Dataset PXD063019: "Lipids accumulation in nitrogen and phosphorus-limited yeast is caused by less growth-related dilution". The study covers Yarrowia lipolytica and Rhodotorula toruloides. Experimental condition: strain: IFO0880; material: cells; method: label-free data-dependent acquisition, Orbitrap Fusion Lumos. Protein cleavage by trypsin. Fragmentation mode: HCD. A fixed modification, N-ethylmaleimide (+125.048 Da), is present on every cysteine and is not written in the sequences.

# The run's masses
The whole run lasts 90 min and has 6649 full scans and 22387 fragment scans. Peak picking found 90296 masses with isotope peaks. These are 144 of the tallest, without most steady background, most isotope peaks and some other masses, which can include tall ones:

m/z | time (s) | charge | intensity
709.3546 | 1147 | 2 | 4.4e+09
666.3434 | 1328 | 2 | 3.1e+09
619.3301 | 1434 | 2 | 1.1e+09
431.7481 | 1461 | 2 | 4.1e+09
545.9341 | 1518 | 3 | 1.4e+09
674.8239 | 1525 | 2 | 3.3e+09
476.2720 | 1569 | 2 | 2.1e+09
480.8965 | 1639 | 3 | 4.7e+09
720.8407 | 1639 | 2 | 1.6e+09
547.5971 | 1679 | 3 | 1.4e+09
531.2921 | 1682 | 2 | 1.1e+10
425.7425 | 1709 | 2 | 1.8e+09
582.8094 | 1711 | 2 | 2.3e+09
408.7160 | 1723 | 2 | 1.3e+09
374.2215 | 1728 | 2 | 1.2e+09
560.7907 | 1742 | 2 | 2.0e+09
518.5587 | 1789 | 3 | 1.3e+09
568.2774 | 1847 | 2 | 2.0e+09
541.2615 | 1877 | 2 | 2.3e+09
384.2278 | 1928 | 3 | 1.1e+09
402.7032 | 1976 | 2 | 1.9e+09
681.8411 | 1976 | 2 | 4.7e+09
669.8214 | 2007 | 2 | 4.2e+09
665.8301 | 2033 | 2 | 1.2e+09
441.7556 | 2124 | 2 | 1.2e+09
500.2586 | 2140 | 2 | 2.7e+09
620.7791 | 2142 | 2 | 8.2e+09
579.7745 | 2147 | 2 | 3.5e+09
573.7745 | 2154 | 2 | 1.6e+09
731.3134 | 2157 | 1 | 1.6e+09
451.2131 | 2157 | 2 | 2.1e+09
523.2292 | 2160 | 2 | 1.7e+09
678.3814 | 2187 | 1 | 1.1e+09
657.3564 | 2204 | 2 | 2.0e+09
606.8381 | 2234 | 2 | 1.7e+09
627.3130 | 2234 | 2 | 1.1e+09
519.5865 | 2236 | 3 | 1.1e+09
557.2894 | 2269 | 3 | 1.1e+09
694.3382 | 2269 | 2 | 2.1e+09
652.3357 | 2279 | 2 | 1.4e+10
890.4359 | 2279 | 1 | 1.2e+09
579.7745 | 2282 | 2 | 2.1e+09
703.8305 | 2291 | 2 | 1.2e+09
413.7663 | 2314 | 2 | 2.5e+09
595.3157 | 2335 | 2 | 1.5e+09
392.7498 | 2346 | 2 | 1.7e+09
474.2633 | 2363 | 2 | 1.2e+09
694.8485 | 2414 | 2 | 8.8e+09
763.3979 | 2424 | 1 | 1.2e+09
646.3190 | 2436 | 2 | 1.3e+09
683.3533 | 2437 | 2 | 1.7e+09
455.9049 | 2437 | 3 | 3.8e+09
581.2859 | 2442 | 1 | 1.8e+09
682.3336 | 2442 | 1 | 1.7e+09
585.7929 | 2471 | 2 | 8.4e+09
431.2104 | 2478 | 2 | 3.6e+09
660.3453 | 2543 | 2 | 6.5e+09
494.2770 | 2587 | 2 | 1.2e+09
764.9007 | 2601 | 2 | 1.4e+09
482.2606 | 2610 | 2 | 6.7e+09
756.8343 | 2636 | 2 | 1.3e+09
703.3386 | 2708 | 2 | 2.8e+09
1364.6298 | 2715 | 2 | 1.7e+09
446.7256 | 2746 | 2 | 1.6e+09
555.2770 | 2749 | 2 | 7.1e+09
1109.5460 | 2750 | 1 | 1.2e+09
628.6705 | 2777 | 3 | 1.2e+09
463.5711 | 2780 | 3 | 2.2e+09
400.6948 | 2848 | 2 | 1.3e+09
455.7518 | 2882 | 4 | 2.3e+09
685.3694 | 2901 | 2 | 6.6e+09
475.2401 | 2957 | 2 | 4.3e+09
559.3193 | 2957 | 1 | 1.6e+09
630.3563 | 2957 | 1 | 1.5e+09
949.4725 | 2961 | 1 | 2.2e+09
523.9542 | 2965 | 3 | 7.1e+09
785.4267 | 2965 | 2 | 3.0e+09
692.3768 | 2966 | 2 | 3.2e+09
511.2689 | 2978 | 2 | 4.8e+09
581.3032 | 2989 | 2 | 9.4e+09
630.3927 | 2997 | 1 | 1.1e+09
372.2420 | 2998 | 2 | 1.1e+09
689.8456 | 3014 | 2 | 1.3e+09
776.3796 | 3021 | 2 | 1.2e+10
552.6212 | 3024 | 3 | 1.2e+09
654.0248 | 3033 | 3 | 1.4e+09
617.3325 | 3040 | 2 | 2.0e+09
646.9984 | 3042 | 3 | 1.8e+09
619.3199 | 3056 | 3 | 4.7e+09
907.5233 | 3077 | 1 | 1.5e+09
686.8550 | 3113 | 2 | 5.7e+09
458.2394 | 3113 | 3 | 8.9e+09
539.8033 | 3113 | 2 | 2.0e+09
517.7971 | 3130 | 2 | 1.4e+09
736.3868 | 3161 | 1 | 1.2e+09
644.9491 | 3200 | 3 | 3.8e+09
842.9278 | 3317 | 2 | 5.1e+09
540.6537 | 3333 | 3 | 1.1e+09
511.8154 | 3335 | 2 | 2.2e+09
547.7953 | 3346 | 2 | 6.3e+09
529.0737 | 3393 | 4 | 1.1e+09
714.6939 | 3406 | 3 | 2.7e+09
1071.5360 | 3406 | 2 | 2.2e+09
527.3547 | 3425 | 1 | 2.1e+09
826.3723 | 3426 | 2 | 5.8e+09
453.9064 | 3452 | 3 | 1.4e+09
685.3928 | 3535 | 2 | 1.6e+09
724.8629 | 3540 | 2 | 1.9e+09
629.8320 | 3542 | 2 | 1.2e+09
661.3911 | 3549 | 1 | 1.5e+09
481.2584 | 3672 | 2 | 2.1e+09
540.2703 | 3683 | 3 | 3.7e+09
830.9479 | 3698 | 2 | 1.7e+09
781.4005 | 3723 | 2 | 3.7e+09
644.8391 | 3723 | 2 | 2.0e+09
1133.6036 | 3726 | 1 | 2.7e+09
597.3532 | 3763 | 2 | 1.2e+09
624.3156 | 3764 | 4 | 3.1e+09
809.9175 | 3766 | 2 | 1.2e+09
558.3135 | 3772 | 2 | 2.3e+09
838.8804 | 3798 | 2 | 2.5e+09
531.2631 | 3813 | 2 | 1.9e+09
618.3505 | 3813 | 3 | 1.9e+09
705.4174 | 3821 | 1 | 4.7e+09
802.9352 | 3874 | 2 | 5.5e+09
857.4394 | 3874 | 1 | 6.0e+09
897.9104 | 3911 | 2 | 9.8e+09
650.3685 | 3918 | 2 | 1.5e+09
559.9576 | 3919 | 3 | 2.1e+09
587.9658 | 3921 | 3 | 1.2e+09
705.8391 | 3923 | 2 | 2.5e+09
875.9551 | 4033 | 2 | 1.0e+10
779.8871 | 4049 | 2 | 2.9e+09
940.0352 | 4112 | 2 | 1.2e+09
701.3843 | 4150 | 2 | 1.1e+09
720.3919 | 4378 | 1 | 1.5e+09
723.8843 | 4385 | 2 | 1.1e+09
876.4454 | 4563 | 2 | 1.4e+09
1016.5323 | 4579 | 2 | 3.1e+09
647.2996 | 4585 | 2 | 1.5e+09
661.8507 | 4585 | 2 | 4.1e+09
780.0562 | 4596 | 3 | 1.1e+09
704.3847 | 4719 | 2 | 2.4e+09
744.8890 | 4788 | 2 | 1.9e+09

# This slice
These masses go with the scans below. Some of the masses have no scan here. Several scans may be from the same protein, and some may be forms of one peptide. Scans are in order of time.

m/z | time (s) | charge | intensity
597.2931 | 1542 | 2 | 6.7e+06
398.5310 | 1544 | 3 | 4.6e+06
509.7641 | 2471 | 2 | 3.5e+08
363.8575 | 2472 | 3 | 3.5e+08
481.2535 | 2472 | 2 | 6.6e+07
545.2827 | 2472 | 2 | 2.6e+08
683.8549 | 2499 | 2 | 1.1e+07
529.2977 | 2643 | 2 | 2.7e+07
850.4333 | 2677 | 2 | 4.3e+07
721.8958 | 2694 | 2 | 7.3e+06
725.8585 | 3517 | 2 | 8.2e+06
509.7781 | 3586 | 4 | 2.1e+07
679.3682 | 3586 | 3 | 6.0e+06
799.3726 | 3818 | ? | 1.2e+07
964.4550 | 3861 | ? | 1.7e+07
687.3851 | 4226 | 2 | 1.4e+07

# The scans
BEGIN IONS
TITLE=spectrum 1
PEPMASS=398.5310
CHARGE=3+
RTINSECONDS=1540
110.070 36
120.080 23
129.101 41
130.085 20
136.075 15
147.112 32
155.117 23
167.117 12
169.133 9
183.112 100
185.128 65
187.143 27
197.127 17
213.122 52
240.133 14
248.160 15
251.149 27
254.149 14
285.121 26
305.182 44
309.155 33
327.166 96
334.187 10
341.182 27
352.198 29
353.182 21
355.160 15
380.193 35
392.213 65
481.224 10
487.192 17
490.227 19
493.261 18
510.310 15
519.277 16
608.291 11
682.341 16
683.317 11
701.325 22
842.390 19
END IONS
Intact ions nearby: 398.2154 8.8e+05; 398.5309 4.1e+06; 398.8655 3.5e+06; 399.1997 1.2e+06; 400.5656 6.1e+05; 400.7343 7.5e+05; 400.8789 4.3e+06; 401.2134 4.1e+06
Labelled peaks: y4 392.213; y3 305.182; y1-H2O 129.101; immonium H 110.070; y1 147.112; b3 352.198; a2 187.143; immonium F 120.080; b6 701.325; y1-NH3 130.085; y9²⁺ 490.227; y8 842.390; y5 493.261; HFSD internal 487.192; b2-H2O 197.127; y2 248.160; b6-H2O 683.317; y6 608.291; b3-H2O 334.187; y9-H2O²⁺ 481.224
Possible sequences:
1. TLHFSDTSGTK, 0.99
From: BY PROTMAP: gi|472586208|gb|EMS23736.1| translation Initiation factor eIF-4e [Rhodosporidium toruloides NP11] gi|647397706|emb|CDR40942.1| RHTO0S05e09362g1_1 [Rhodosporidium toruloides] (FGENESH: predicted gene_12.247, A0A0K3CSQ7)

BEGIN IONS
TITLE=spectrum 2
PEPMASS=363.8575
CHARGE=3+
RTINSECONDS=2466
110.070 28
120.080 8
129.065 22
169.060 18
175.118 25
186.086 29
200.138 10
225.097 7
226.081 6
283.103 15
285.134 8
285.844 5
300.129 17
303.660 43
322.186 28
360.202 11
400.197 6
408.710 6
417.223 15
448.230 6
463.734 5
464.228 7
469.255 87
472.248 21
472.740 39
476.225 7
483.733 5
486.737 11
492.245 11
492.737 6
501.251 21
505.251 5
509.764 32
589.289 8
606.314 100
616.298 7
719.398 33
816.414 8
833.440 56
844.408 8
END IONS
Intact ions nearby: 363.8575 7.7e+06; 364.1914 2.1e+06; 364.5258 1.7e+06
Labelled peaks: y4 606.314; y3 469.255; y6 833.440; y4²⁺ 303.660; y7-NH3²⁺ 472.740; y5 719.398; y8²⁺ 509.764; GQ internal 186.086; y2 322.186; immonium H 110.070; y1 175.118; b2 129.065; y8-NH3²⁺ 501.251; GQN internal 300.129; y6²⁺ 417.223; y5²⁺ 360.202; y6-NH3 816.414; immonium F 120.080; y4-NH3 589.289; HF internal 285.134; y6-NH3²⁺ 408.710
Possible sequences:
1. AGQNLHFFR, 0.99
From: BY PROTMAP: gi|472586208|gb|EMS23736.1| translation Initiation factor eIF-4e [Rhodosporidium toruloides NP11] gi|647397706|emb|CDR40942.1| RHTO0S05e09362g1_1 [Rhodosporidium toruloides] (FGENESH: predicted gene_12.247, A0A0K3CSQ7)

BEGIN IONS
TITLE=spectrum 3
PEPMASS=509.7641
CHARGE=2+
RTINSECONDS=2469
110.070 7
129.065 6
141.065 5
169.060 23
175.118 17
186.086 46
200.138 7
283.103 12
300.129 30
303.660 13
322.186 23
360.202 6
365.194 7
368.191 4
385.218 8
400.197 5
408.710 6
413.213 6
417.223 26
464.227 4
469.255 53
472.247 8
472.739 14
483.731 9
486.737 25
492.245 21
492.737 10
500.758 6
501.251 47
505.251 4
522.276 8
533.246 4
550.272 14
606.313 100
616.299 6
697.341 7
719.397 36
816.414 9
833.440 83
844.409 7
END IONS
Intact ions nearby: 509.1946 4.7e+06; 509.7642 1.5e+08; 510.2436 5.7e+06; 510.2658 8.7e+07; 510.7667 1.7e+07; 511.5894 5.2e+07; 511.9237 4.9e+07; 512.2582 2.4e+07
Against scan 2, the neutral mass is about 71.04 Da lighter. The two peak together, so the shorter may have broken off the longer in the ion source. Recurring here: scan 2's y2, y3, y4, y4²⁺, y5, y5²⁺, y6 and y6²⁺.
Labelled peaks: y4 606.313; y6 833.440; y3 469.255; p-NH3²⁺ 501.251; b2 186.086; y5 719.397; b3 300.129; y6²⁺ 417.223; y2 322.186; b2-NH3 169.060; y1 175.118; y7-NH3²⁺ 472.739; b5 550.272; y4²⁺ 303.660; b3-NH3 283.103; y6-NH3 816.414; a4 385.218; a5 522.276; NLH internal 365.194; b7 844.409; immonium H 110.070; b6 697.341; y5²⁺ 360.202; b4 413.213; p-H2O²⁺ 500.758; y6-NH3²⁺ 408.710; b5-NH3 533.246
Possible sequences:
1. GQNLHFFR, 0.99
From: BY PROTMAP: gi|472586208|gb|EMS23736.1| translation Initiation factor eIF-4e [Rhodosporidium toruloides NP11] gi|647397706|emb|CDR40942.1| RHTO0S05e09362g1_1 [Rhodosporidium toruloides] (FGENESH: predicted gene_12.247, A0A0K3CSQ7)

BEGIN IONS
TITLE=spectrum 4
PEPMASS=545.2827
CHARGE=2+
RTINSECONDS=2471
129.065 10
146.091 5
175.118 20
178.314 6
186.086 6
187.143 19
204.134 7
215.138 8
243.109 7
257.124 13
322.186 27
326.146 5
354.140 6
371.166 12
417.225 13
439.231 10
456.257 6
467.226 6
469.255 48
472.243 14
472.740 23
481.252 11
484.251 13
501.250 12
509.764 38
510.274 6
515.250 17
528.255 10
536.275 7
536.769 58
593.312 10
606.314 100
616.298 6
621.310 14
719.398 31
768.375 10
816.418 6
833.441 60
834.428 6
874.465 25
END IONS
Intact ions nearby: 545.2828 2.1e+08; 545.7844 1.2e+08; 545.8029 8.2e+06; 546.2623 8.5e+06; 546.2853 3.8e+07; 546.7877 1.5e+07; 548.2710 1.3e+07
Same neutral mass as scan 2, at another charge and at about the same time. Shared peaks include scan 2's y1, y2, y3, y4, y5, y6, y6²⁺ and y8²⁺.
Labelled peaks: y4 606.314; y6 833.441; p-NH3²⁺ 536.769; y3 469.255; y8²⁺ 509.764; y5 719.398; y2 322.186; y7-NH3²⁺ 472.740; y1 175.118; b6 621.310; b3 257.124; y6²⁺ 417.225; b5 484.251; b4 371.166; y8-NH3²⁺ 501.250; y7²⁺ 481.252; b7 768.375; a6 593.312; b2 129.065; QN internal 243.109; p-H2O²⁺ 536.275; a5 456.257; b4-NH3 354.140; GQ internal 186.086; y6-NH3 816.418; b5-NH3 467.226
Possible sequences:
1. AGQNLHFFR, 0.99
From: BY PROTMAP: gi|472586208|gb|EMS23736.1| translation Initiation factor eIF-4e [Rhodosporidium toruloides NP11] gi|647397706|emb|CDR40942.1| RHTO0S05e09362g1_1 [Rhodosporidium toruloides] (FGENESH: predicted gene_12.247, A0A0K3CSQ7)

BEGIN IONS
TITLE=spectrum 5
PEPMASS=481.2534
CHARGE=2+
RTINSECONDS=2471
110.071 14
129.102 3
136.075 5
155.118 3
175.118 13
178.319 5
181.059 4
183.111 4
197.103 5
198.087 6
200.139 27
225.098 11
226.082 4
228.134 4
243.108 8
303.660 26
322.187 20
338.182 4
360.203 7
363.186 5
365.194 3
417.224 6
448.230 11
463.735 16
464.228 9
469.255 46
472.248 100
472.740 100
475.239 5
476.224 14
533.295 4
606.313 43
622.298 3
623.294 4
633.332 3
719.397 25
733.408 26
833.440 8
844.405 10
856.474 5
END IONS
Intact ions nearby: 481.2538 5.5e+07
Compared with scan 3, this peptide measures about 57.02 Da lighter. The two peak together, so the shorter may have broken off the longer in the ion source. The peaks in common include scan 3's y2, y3, y4, y4²⁺, y5, y5²⁺, y6 and y6²⁺. Shifted by that mass: scan 3's b3 to 243.108 (b2 here).
Labelled peaks: p-NH3²⁺ 472.740; p-H2O²⁺ 472.248; y3 469.255; y4 606.313; NL-CO internal 200.139; y4²⁺ 303.660; y5 719.397; y2 322.187; b4-NH3 476.224; immonium H 110.071; y1 175.118; b2-H2O 225.098; b2 243.108; y6 833.440; y5²⁺ 360.203; y6²⁺ 417.224; b4-H2O 475.239; NL internal 228.134; b3-H2O 338.182; b5-NH3 623.294; b2-NH3 226.082; NLH internal 365.194
Possible sequences:
1. QNLHFFR, 0.99
From: BY PROTMAP: gi|472586208|gb|EMS23736.1| translation Initiation factor eIF-4e [Rhodosporidium toruloides NP11] gi|647397706|emb|CDR40942.1| RHTO0S05e09362g1_1 [Rhodosporidium toruloides] (FGENESH: predicted gene_12.247, A0A0K3CSQ7)

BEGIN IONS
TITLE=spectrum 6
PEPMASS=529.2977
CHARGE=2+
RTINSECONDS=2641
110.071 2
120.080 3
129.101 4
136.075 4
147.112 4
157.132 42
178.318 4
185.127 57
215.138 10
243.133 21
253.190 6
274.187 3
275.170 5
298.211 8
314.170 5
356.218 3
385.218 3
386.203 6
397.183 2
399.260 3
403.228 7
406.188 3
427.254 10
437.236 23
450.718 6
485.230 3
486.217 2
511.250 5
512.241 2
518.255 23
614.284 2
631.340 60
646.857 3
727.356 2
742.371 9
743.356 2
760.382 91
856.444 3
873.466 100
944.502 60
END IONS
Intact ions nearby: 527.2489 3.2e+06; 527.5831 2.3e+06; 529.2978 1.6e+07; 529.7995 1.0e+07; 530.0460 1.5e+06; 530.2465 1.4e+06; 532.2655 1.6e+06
Labelled peaks: y7 873.466; y6 760.382; y5 631.340; y8 944.502; b2 185.127; a2 157.132; y4 518.255; y7²⁺ 437.236; IE internal 243.133; IE-CO internal 215.138; b4 427.254; y6-H2O 742.371; b3 298.211; y3 403.228; y3-NH3 386.203; y2 275.170; AIE internal 314.170; y1 147.112; y1-H2O 129.101; y3-H2O 385.218; IEI internal 356.218; IDQQ internal 485.230; a4 399.260; y7-NH3 856.444; y6-NH3 743.356; EIDQ internal 486.217
Possible sequences:
1. IAIEIDQQK, 0.99
From: BY PROTMAP: gi|647395595|emb|CDR37142.1| RHTO0S02e11188g1_1 [Rhodosporidium toruloides] (FGENESH: predicted gene_1.99, A0A0K3C5X3)

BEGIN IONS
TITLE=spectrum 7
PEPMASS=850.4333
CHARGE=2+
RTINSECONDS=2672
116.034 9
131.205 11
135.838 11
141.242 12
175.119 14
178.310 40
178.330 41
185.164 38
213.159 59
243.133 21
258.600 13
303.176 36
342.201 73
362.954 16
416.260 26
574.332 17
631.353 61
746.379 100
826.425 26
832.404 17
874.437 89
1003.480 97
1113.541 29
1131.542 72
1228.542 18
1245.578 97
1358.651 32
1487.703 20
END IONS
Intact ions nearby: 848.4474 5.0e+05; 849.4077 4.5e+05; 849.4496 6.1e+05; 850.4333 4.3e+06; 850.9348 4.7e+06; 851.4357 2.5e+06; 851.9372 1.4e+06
Labelled peaks: y7 746.379; y9 1003.480; y11 1245.578; y8 874.437; b3 342.201; y10 1131.542; y6 631.353; b2 213.159; a2 185.164; y2 303.176; y12 1358.651; y10-H2O 1113.541; b7 826.425; y3 416.260; LE internal 243.133; y13 1487.703; y11-NH3 1228.542; y5 574.332; y1 175.119
Possible sequences:
1. VLELNQEQN[+0.9840]GSAIQR, 0.99
From: Glutaredoxin (FGENESH: predicted gene_9.248, A0A0K3CPC6)

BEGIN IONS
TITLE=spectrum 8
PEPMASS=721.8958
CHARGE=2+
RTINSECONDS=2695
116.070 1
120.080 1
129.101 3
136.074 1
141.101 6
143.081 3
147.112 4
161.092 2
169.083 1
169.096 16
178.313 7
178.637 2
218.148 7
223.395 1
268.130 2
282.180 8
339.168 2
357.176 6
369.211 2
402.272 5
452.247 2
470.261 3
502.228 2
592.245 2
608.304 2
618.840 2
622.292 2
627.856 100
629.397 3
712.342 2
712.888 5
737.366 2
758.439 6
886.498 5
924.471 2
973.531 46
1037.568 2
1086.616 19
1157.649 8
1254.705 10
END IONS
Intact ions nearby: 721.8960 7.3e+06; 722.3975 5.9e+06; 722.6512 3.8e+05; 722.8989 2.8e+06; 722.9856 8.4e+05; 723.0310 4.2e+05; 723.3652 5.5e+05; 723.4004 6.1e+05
Labelled peaks: y12²⁺ 627.856; y9 973.531; y10 1086.616; PA internal 169.096; y12 1254.705; y11 1157.649; PAI internal 282.180; y2 218.148; y7 758.439; b4 357.176; PA-CO internal 141.101; p-H2O²⁺ 712.888; y4 402.272; y8 886.498; y1 147.112; b5 470.261; y1-H2O 129.101; y6 629.397; b4-H2O 339.168; a2 161.092; b5-H2O 452.247; b3-H2O 268.130; PAIS internal 369.211
Possible sequences:
1. STPAISQEQVALAK, 0.99
From: Glutaredoxin (FGENESH: predicted gene_9.248, A0A0K3CPC6)

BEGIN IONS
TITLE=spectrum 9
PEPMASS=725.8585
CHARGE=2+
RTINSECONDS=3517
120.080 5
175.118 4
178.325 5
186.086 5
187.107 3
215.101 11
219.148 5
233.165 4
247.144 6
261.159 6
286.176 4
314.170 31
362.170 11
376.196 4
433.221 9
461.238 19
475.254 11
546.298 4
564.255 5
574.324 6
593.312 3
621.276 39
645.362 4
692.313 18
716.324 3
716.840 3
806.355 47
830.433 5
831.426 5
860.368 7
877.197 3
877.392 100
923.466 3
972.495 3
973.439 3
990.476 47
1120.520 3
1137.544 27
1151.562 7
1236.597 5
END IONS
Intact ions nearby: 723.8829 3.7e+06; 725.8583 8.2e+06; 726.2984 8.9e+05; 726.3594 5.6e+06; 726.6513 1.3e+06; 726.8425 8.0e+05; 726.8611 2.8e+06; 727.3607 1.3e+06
Labelled peaks: y10 877.392; y9 806.355; y11 990.476; y7 621.276; b3 314.170; y12 1137.544; b4 461.238; y8 692.313; b2 215.101; DVF internal 362.170; DVFI internal 475.254; y10-NH3 860.368; b5 574.324; VF internal 247.144; FI internal 261.159; b8 830.433; AN internal 186.086; immonium F 120.080; y6 564.255; VF-CO internal 219.148; y1 175.118; a3 286.176; FI-CO internal 233.165; y4 376.196; b6 645.362; a2 187.107; y12-NH3 1120.520
Possible sequences:
1. VDVFIANAGMGGSGR, 0.99
From: Syntaxin 1B/2/3 (Rt10032_c02g0951, A0A511KC08)

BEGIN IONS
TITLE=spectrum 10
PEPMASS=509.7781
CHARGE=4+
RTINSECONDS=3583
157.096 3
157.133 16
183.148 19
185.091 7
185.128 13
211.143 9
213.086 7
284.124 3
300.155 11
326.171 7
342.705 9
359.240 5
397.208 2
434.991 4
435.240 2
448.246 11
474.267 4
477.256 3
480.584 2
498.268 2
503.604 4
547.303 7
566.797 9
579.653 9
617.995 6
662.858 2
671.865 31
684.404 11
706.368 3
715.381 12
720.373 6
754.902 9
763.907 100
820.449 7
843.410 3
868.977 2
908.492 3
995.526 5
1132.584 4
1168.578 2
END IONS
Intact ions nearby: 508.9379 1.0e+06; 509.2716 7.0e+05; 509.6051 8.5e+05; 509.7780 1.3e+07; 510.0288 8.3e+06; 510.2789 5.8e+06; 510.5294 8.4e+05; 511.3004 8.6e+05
Labelled peaks: y14²⁺ 763.907; y12²⁺ 671.865; PL-CO internal 183.148; a2 157.133; b2 185.128; y13²⁺ 715.381; y12³⁺ 448.246; y6 684.404; b3 300.155; y14-H2O²⁺ 754.902; y6²⁺ 342.705; PL internal 211.143; y16³⁺ 579.653; y10²⁺ 566.797; DP internal 213.086; PS internal 185.091; y15³⁺ 547.303; DPL internal 326.171; y15²⁺ 820.449; y17³⁺ 617.995; y9 995.526; y3 359.240; y16⁴⁺ 434.991; y4 474.267; y10 1132.584; ADP internal 284.124; y8 908.492; y13³⁺ 477.256; PS-CO internal 157.096; y16⁴⁺ 13C 435.240; y16²⁺ 868.977; y9²⁺ 498.268; b4 397.208; y12-H2O²⁺ 662.858
Possible sequences:
1. LADPLPSPLHSSHPIDIAR, 0.50
2. LADPLPSPLHSSHPIDLAR, 0.50
From: purine-nucleoside phosphorylase (AAT19DRAFT_16276, A0A2T0A691)

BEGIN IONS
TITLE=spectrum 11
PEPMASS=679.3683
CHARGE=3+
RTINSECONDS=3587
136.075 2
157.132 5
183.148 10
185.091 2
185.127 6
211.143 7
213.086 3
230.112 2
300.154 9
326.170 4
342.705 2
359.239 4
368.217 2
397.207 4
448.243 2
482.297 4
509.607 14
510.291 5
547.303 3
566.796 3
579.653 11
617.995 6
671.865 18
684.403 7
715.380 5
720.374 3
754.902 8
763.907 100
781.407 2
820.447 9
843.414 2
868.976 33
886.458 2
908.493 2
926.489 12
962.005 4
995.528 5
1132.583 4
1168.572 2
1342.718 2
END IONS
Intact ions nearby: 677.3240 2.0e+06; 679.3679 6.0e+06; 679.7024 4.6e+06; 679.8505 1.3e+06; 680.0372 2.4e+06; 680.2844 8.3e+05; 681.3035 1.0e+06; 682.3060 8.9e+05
Labelled peaks: y14²⁺ 763.907; y16²⁺ 868.976; y12²⁺ 671.865; y17²⁺ 926.489; y16³⁺ 579.653; PL-CO internal 183.148; b3 300.154; y15²⁺ 820.447; y14-H2O²⁺ 754.902; PL internal 211.143; y6 684.403; y17³⁺ 617.995; b2 185.127; a2 157.132; b5 510.291; y13²⁺ 715.380; y9 995.528; b4 397.207; a5 482.297; DPL internal 326.170; y18²⁺ 962.005; y3 359.239; y10 1132.583; DP internal 213.086; y10²⁺ 566.796; y8 908.493; y6²⁺ 342.705; PS internal 185.091; y12 1342.718
Possible sequences:
1. LADPLPSPLHSSHPIDIAR, 0.50
2. LADPLPSPLHSSHPIDLAR, 0.50
From: purine-nucleoside phosphorylase (AAT19DRAFT_16276, A0A2T0A691)

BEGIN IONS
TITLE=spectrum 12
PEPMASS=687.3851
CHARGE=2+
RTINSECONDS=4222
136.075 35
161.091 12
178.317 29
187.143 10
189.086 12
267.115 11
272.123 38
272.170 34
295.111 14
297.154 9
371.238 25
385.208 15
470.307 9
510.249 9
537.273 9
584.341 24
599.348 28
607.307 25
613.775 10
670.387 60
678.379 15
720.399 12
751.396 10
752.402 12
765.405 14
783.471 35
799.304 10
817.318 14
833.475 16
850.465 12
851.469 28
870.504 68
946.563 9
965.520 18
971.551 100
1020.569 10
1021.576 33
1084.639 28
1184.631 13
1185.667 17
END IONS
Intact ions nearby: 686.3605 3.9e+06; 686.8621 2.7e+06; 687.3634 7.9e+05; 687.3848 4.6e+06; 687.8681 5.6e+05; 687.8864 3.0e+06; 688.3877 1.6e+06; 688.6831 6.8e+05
Labelled peaks: y9 971.551; y8 870.504; y6 670.387; b3-H2O 272.123; y7 783.471; y2 272.170; y10 1084.639; y5 599.348; y3 371.238; y11-H2O²⁺ 584.341; y11 1185.667; b4-H2O 385.208; p-H2O²⁺ 678.379; b2 189.086; a2 161.091; y4 470.307
Possible sequences:
1. STTLTSLAEVVPR, 0.99
From: Aminoacylase 1-like protein 2 (FGENESH: predicted gene_6.517, A0A0K3CDC0)

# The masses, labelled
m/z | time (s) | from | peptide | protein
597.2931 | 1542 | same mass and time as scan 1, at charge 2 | TLHFSDTSGTK | BY PROTMAP: gi|472586208|gb|EMS23736.1| translation Initiation factor eIF-4e [Rhodosporidium toruloides NP11] gi|647397706|emb|CDR40942.1| RHTO0S05e09362g1_1 [Rhodosporidium toruloides] (A0A0K3CSQ7)
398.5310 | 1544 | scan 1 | TLHFSDTSGTK | BY PROTMAP: gi|472586208|gb|EMS23736.1| translation Initiation factor eIF-4e [Rhodosporidium toruloides NP11] gi|647397706|emb|CDR40942.1| RHTO0S05e09362g1_1 [Rhodosporidium toruloides] (A0A0K3CSQ7)
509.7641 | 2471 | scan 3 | GQNLHFFR | BY PROTMAP: gi|472586208|gb|EMS23736.1| translation Initiation factor eIF-4e [Rhodosporidium toruloides NP11] gi|647397706|emb|CDR40942.1| RHTO0S05e09362g1_1 [Rhodosporidium toruloides] (A0A0K3CSQ7)
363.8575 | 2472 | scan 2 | AGQNLHFFR | BY PROTMAP: gi|472586208|gb|EMS23736.1| translation Initiation factor eIF-4e [Rhodosporidium toruloides NP11] gi|647397706|emb|CDR40942.1| RHTO0S05e09362g1_1 [Rhodosporidium toruloides] (A0A0K3CSQ7)
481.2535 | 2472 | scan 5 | QNLHFFR | BY PROTMAP: gi|472586208|gb|EMS23736.1| translation Initiation factor eIF-4e [Rhodosporidium toruloides NP11] gi|647397706|emb|CDR40942.1| RHTO0S05e09362g1_1 [Rhodosporidium toruloides] (A0A0K3CSQ7)
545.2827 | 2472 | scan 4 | AGQNLHFFR | BY PROTMAP: gi|472586208|gb|EMS23736.1| translation Initiation factor eIF-4e [Rhodosporidium toruloides NP11] gi|647397706|emb|CDR40942.1| RHTO0S05e09362g1_1 [Rhodosporidium toruloides] (A0A0K3CSQ7)
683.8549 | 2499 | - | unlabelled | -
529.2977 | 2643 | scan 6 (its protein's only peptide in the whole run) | IAIEIDQQK | BY PROTMAP: gi|647395595|emb|CDR37142.1| RHTO0S02e11188g1_1 [Rhodosporidium toruloides] (A0A0K3C5X3) (rests on one peptide)
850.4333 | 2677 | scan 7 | VLELNQEQN[+0.9840]GSAIQR | Glutaredoxin (A0A0K3CPC6)
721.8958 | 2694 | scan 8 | STPAISQEQVALAK | Glutaredoxin (A0A0K3CPC6)
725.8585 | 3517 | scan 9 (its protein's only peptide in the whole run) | VDVFIANAGMGGSGR | Syntaxin 1B/2/3 (A0A511KC08) (rests on one peptide)
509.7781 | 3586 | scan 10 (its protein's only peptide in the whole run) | LADPLPSPLHSSHPIDIAR (I or L uncertain) | purine-nucleoside phosphorylase (A0A2T0A691) (rests on one peptide)
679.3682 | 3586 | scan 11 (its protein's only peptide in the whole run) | LADPLPSPLHSSHPIDIAR (I or L uncertain) | purine-nucleoside phosphorylase (A0A2T0A691) (rests on one peptide)
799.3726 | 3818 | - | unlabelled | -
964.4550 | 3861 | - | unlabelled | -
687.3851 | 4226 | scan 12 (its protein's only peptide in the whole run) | STTLTSLAEVVPR | Aminoacylase 1-like protein 2 (A0A0K3CDC0) (rests on one peptide)

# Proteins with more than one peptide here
- Scans 1, 2, 3, 4 and 5: 4 peptides of BY PROTMAP: gi|472586208|gb|EMS23736.1| translation Initiation factor eIF-4e [Rhodosporidium toruloides NP11] gi|647397706|emb|CDR40942.1| RHTO0S05e09362g1_1 [Rhodosporidium toruloides] (FGENESH: predicted gene_12.247, A0A0K3CSQ7). These scans cover residues 177-187 and 256-264 of its 398 residues.
- Scans 7 and 8: 2 peptides of Glutaredoxin (FGENESH: predicted gene_9.248, A0A0K3CPC6). These scans cover residues 17-30 and 92-106 of its 149 residues.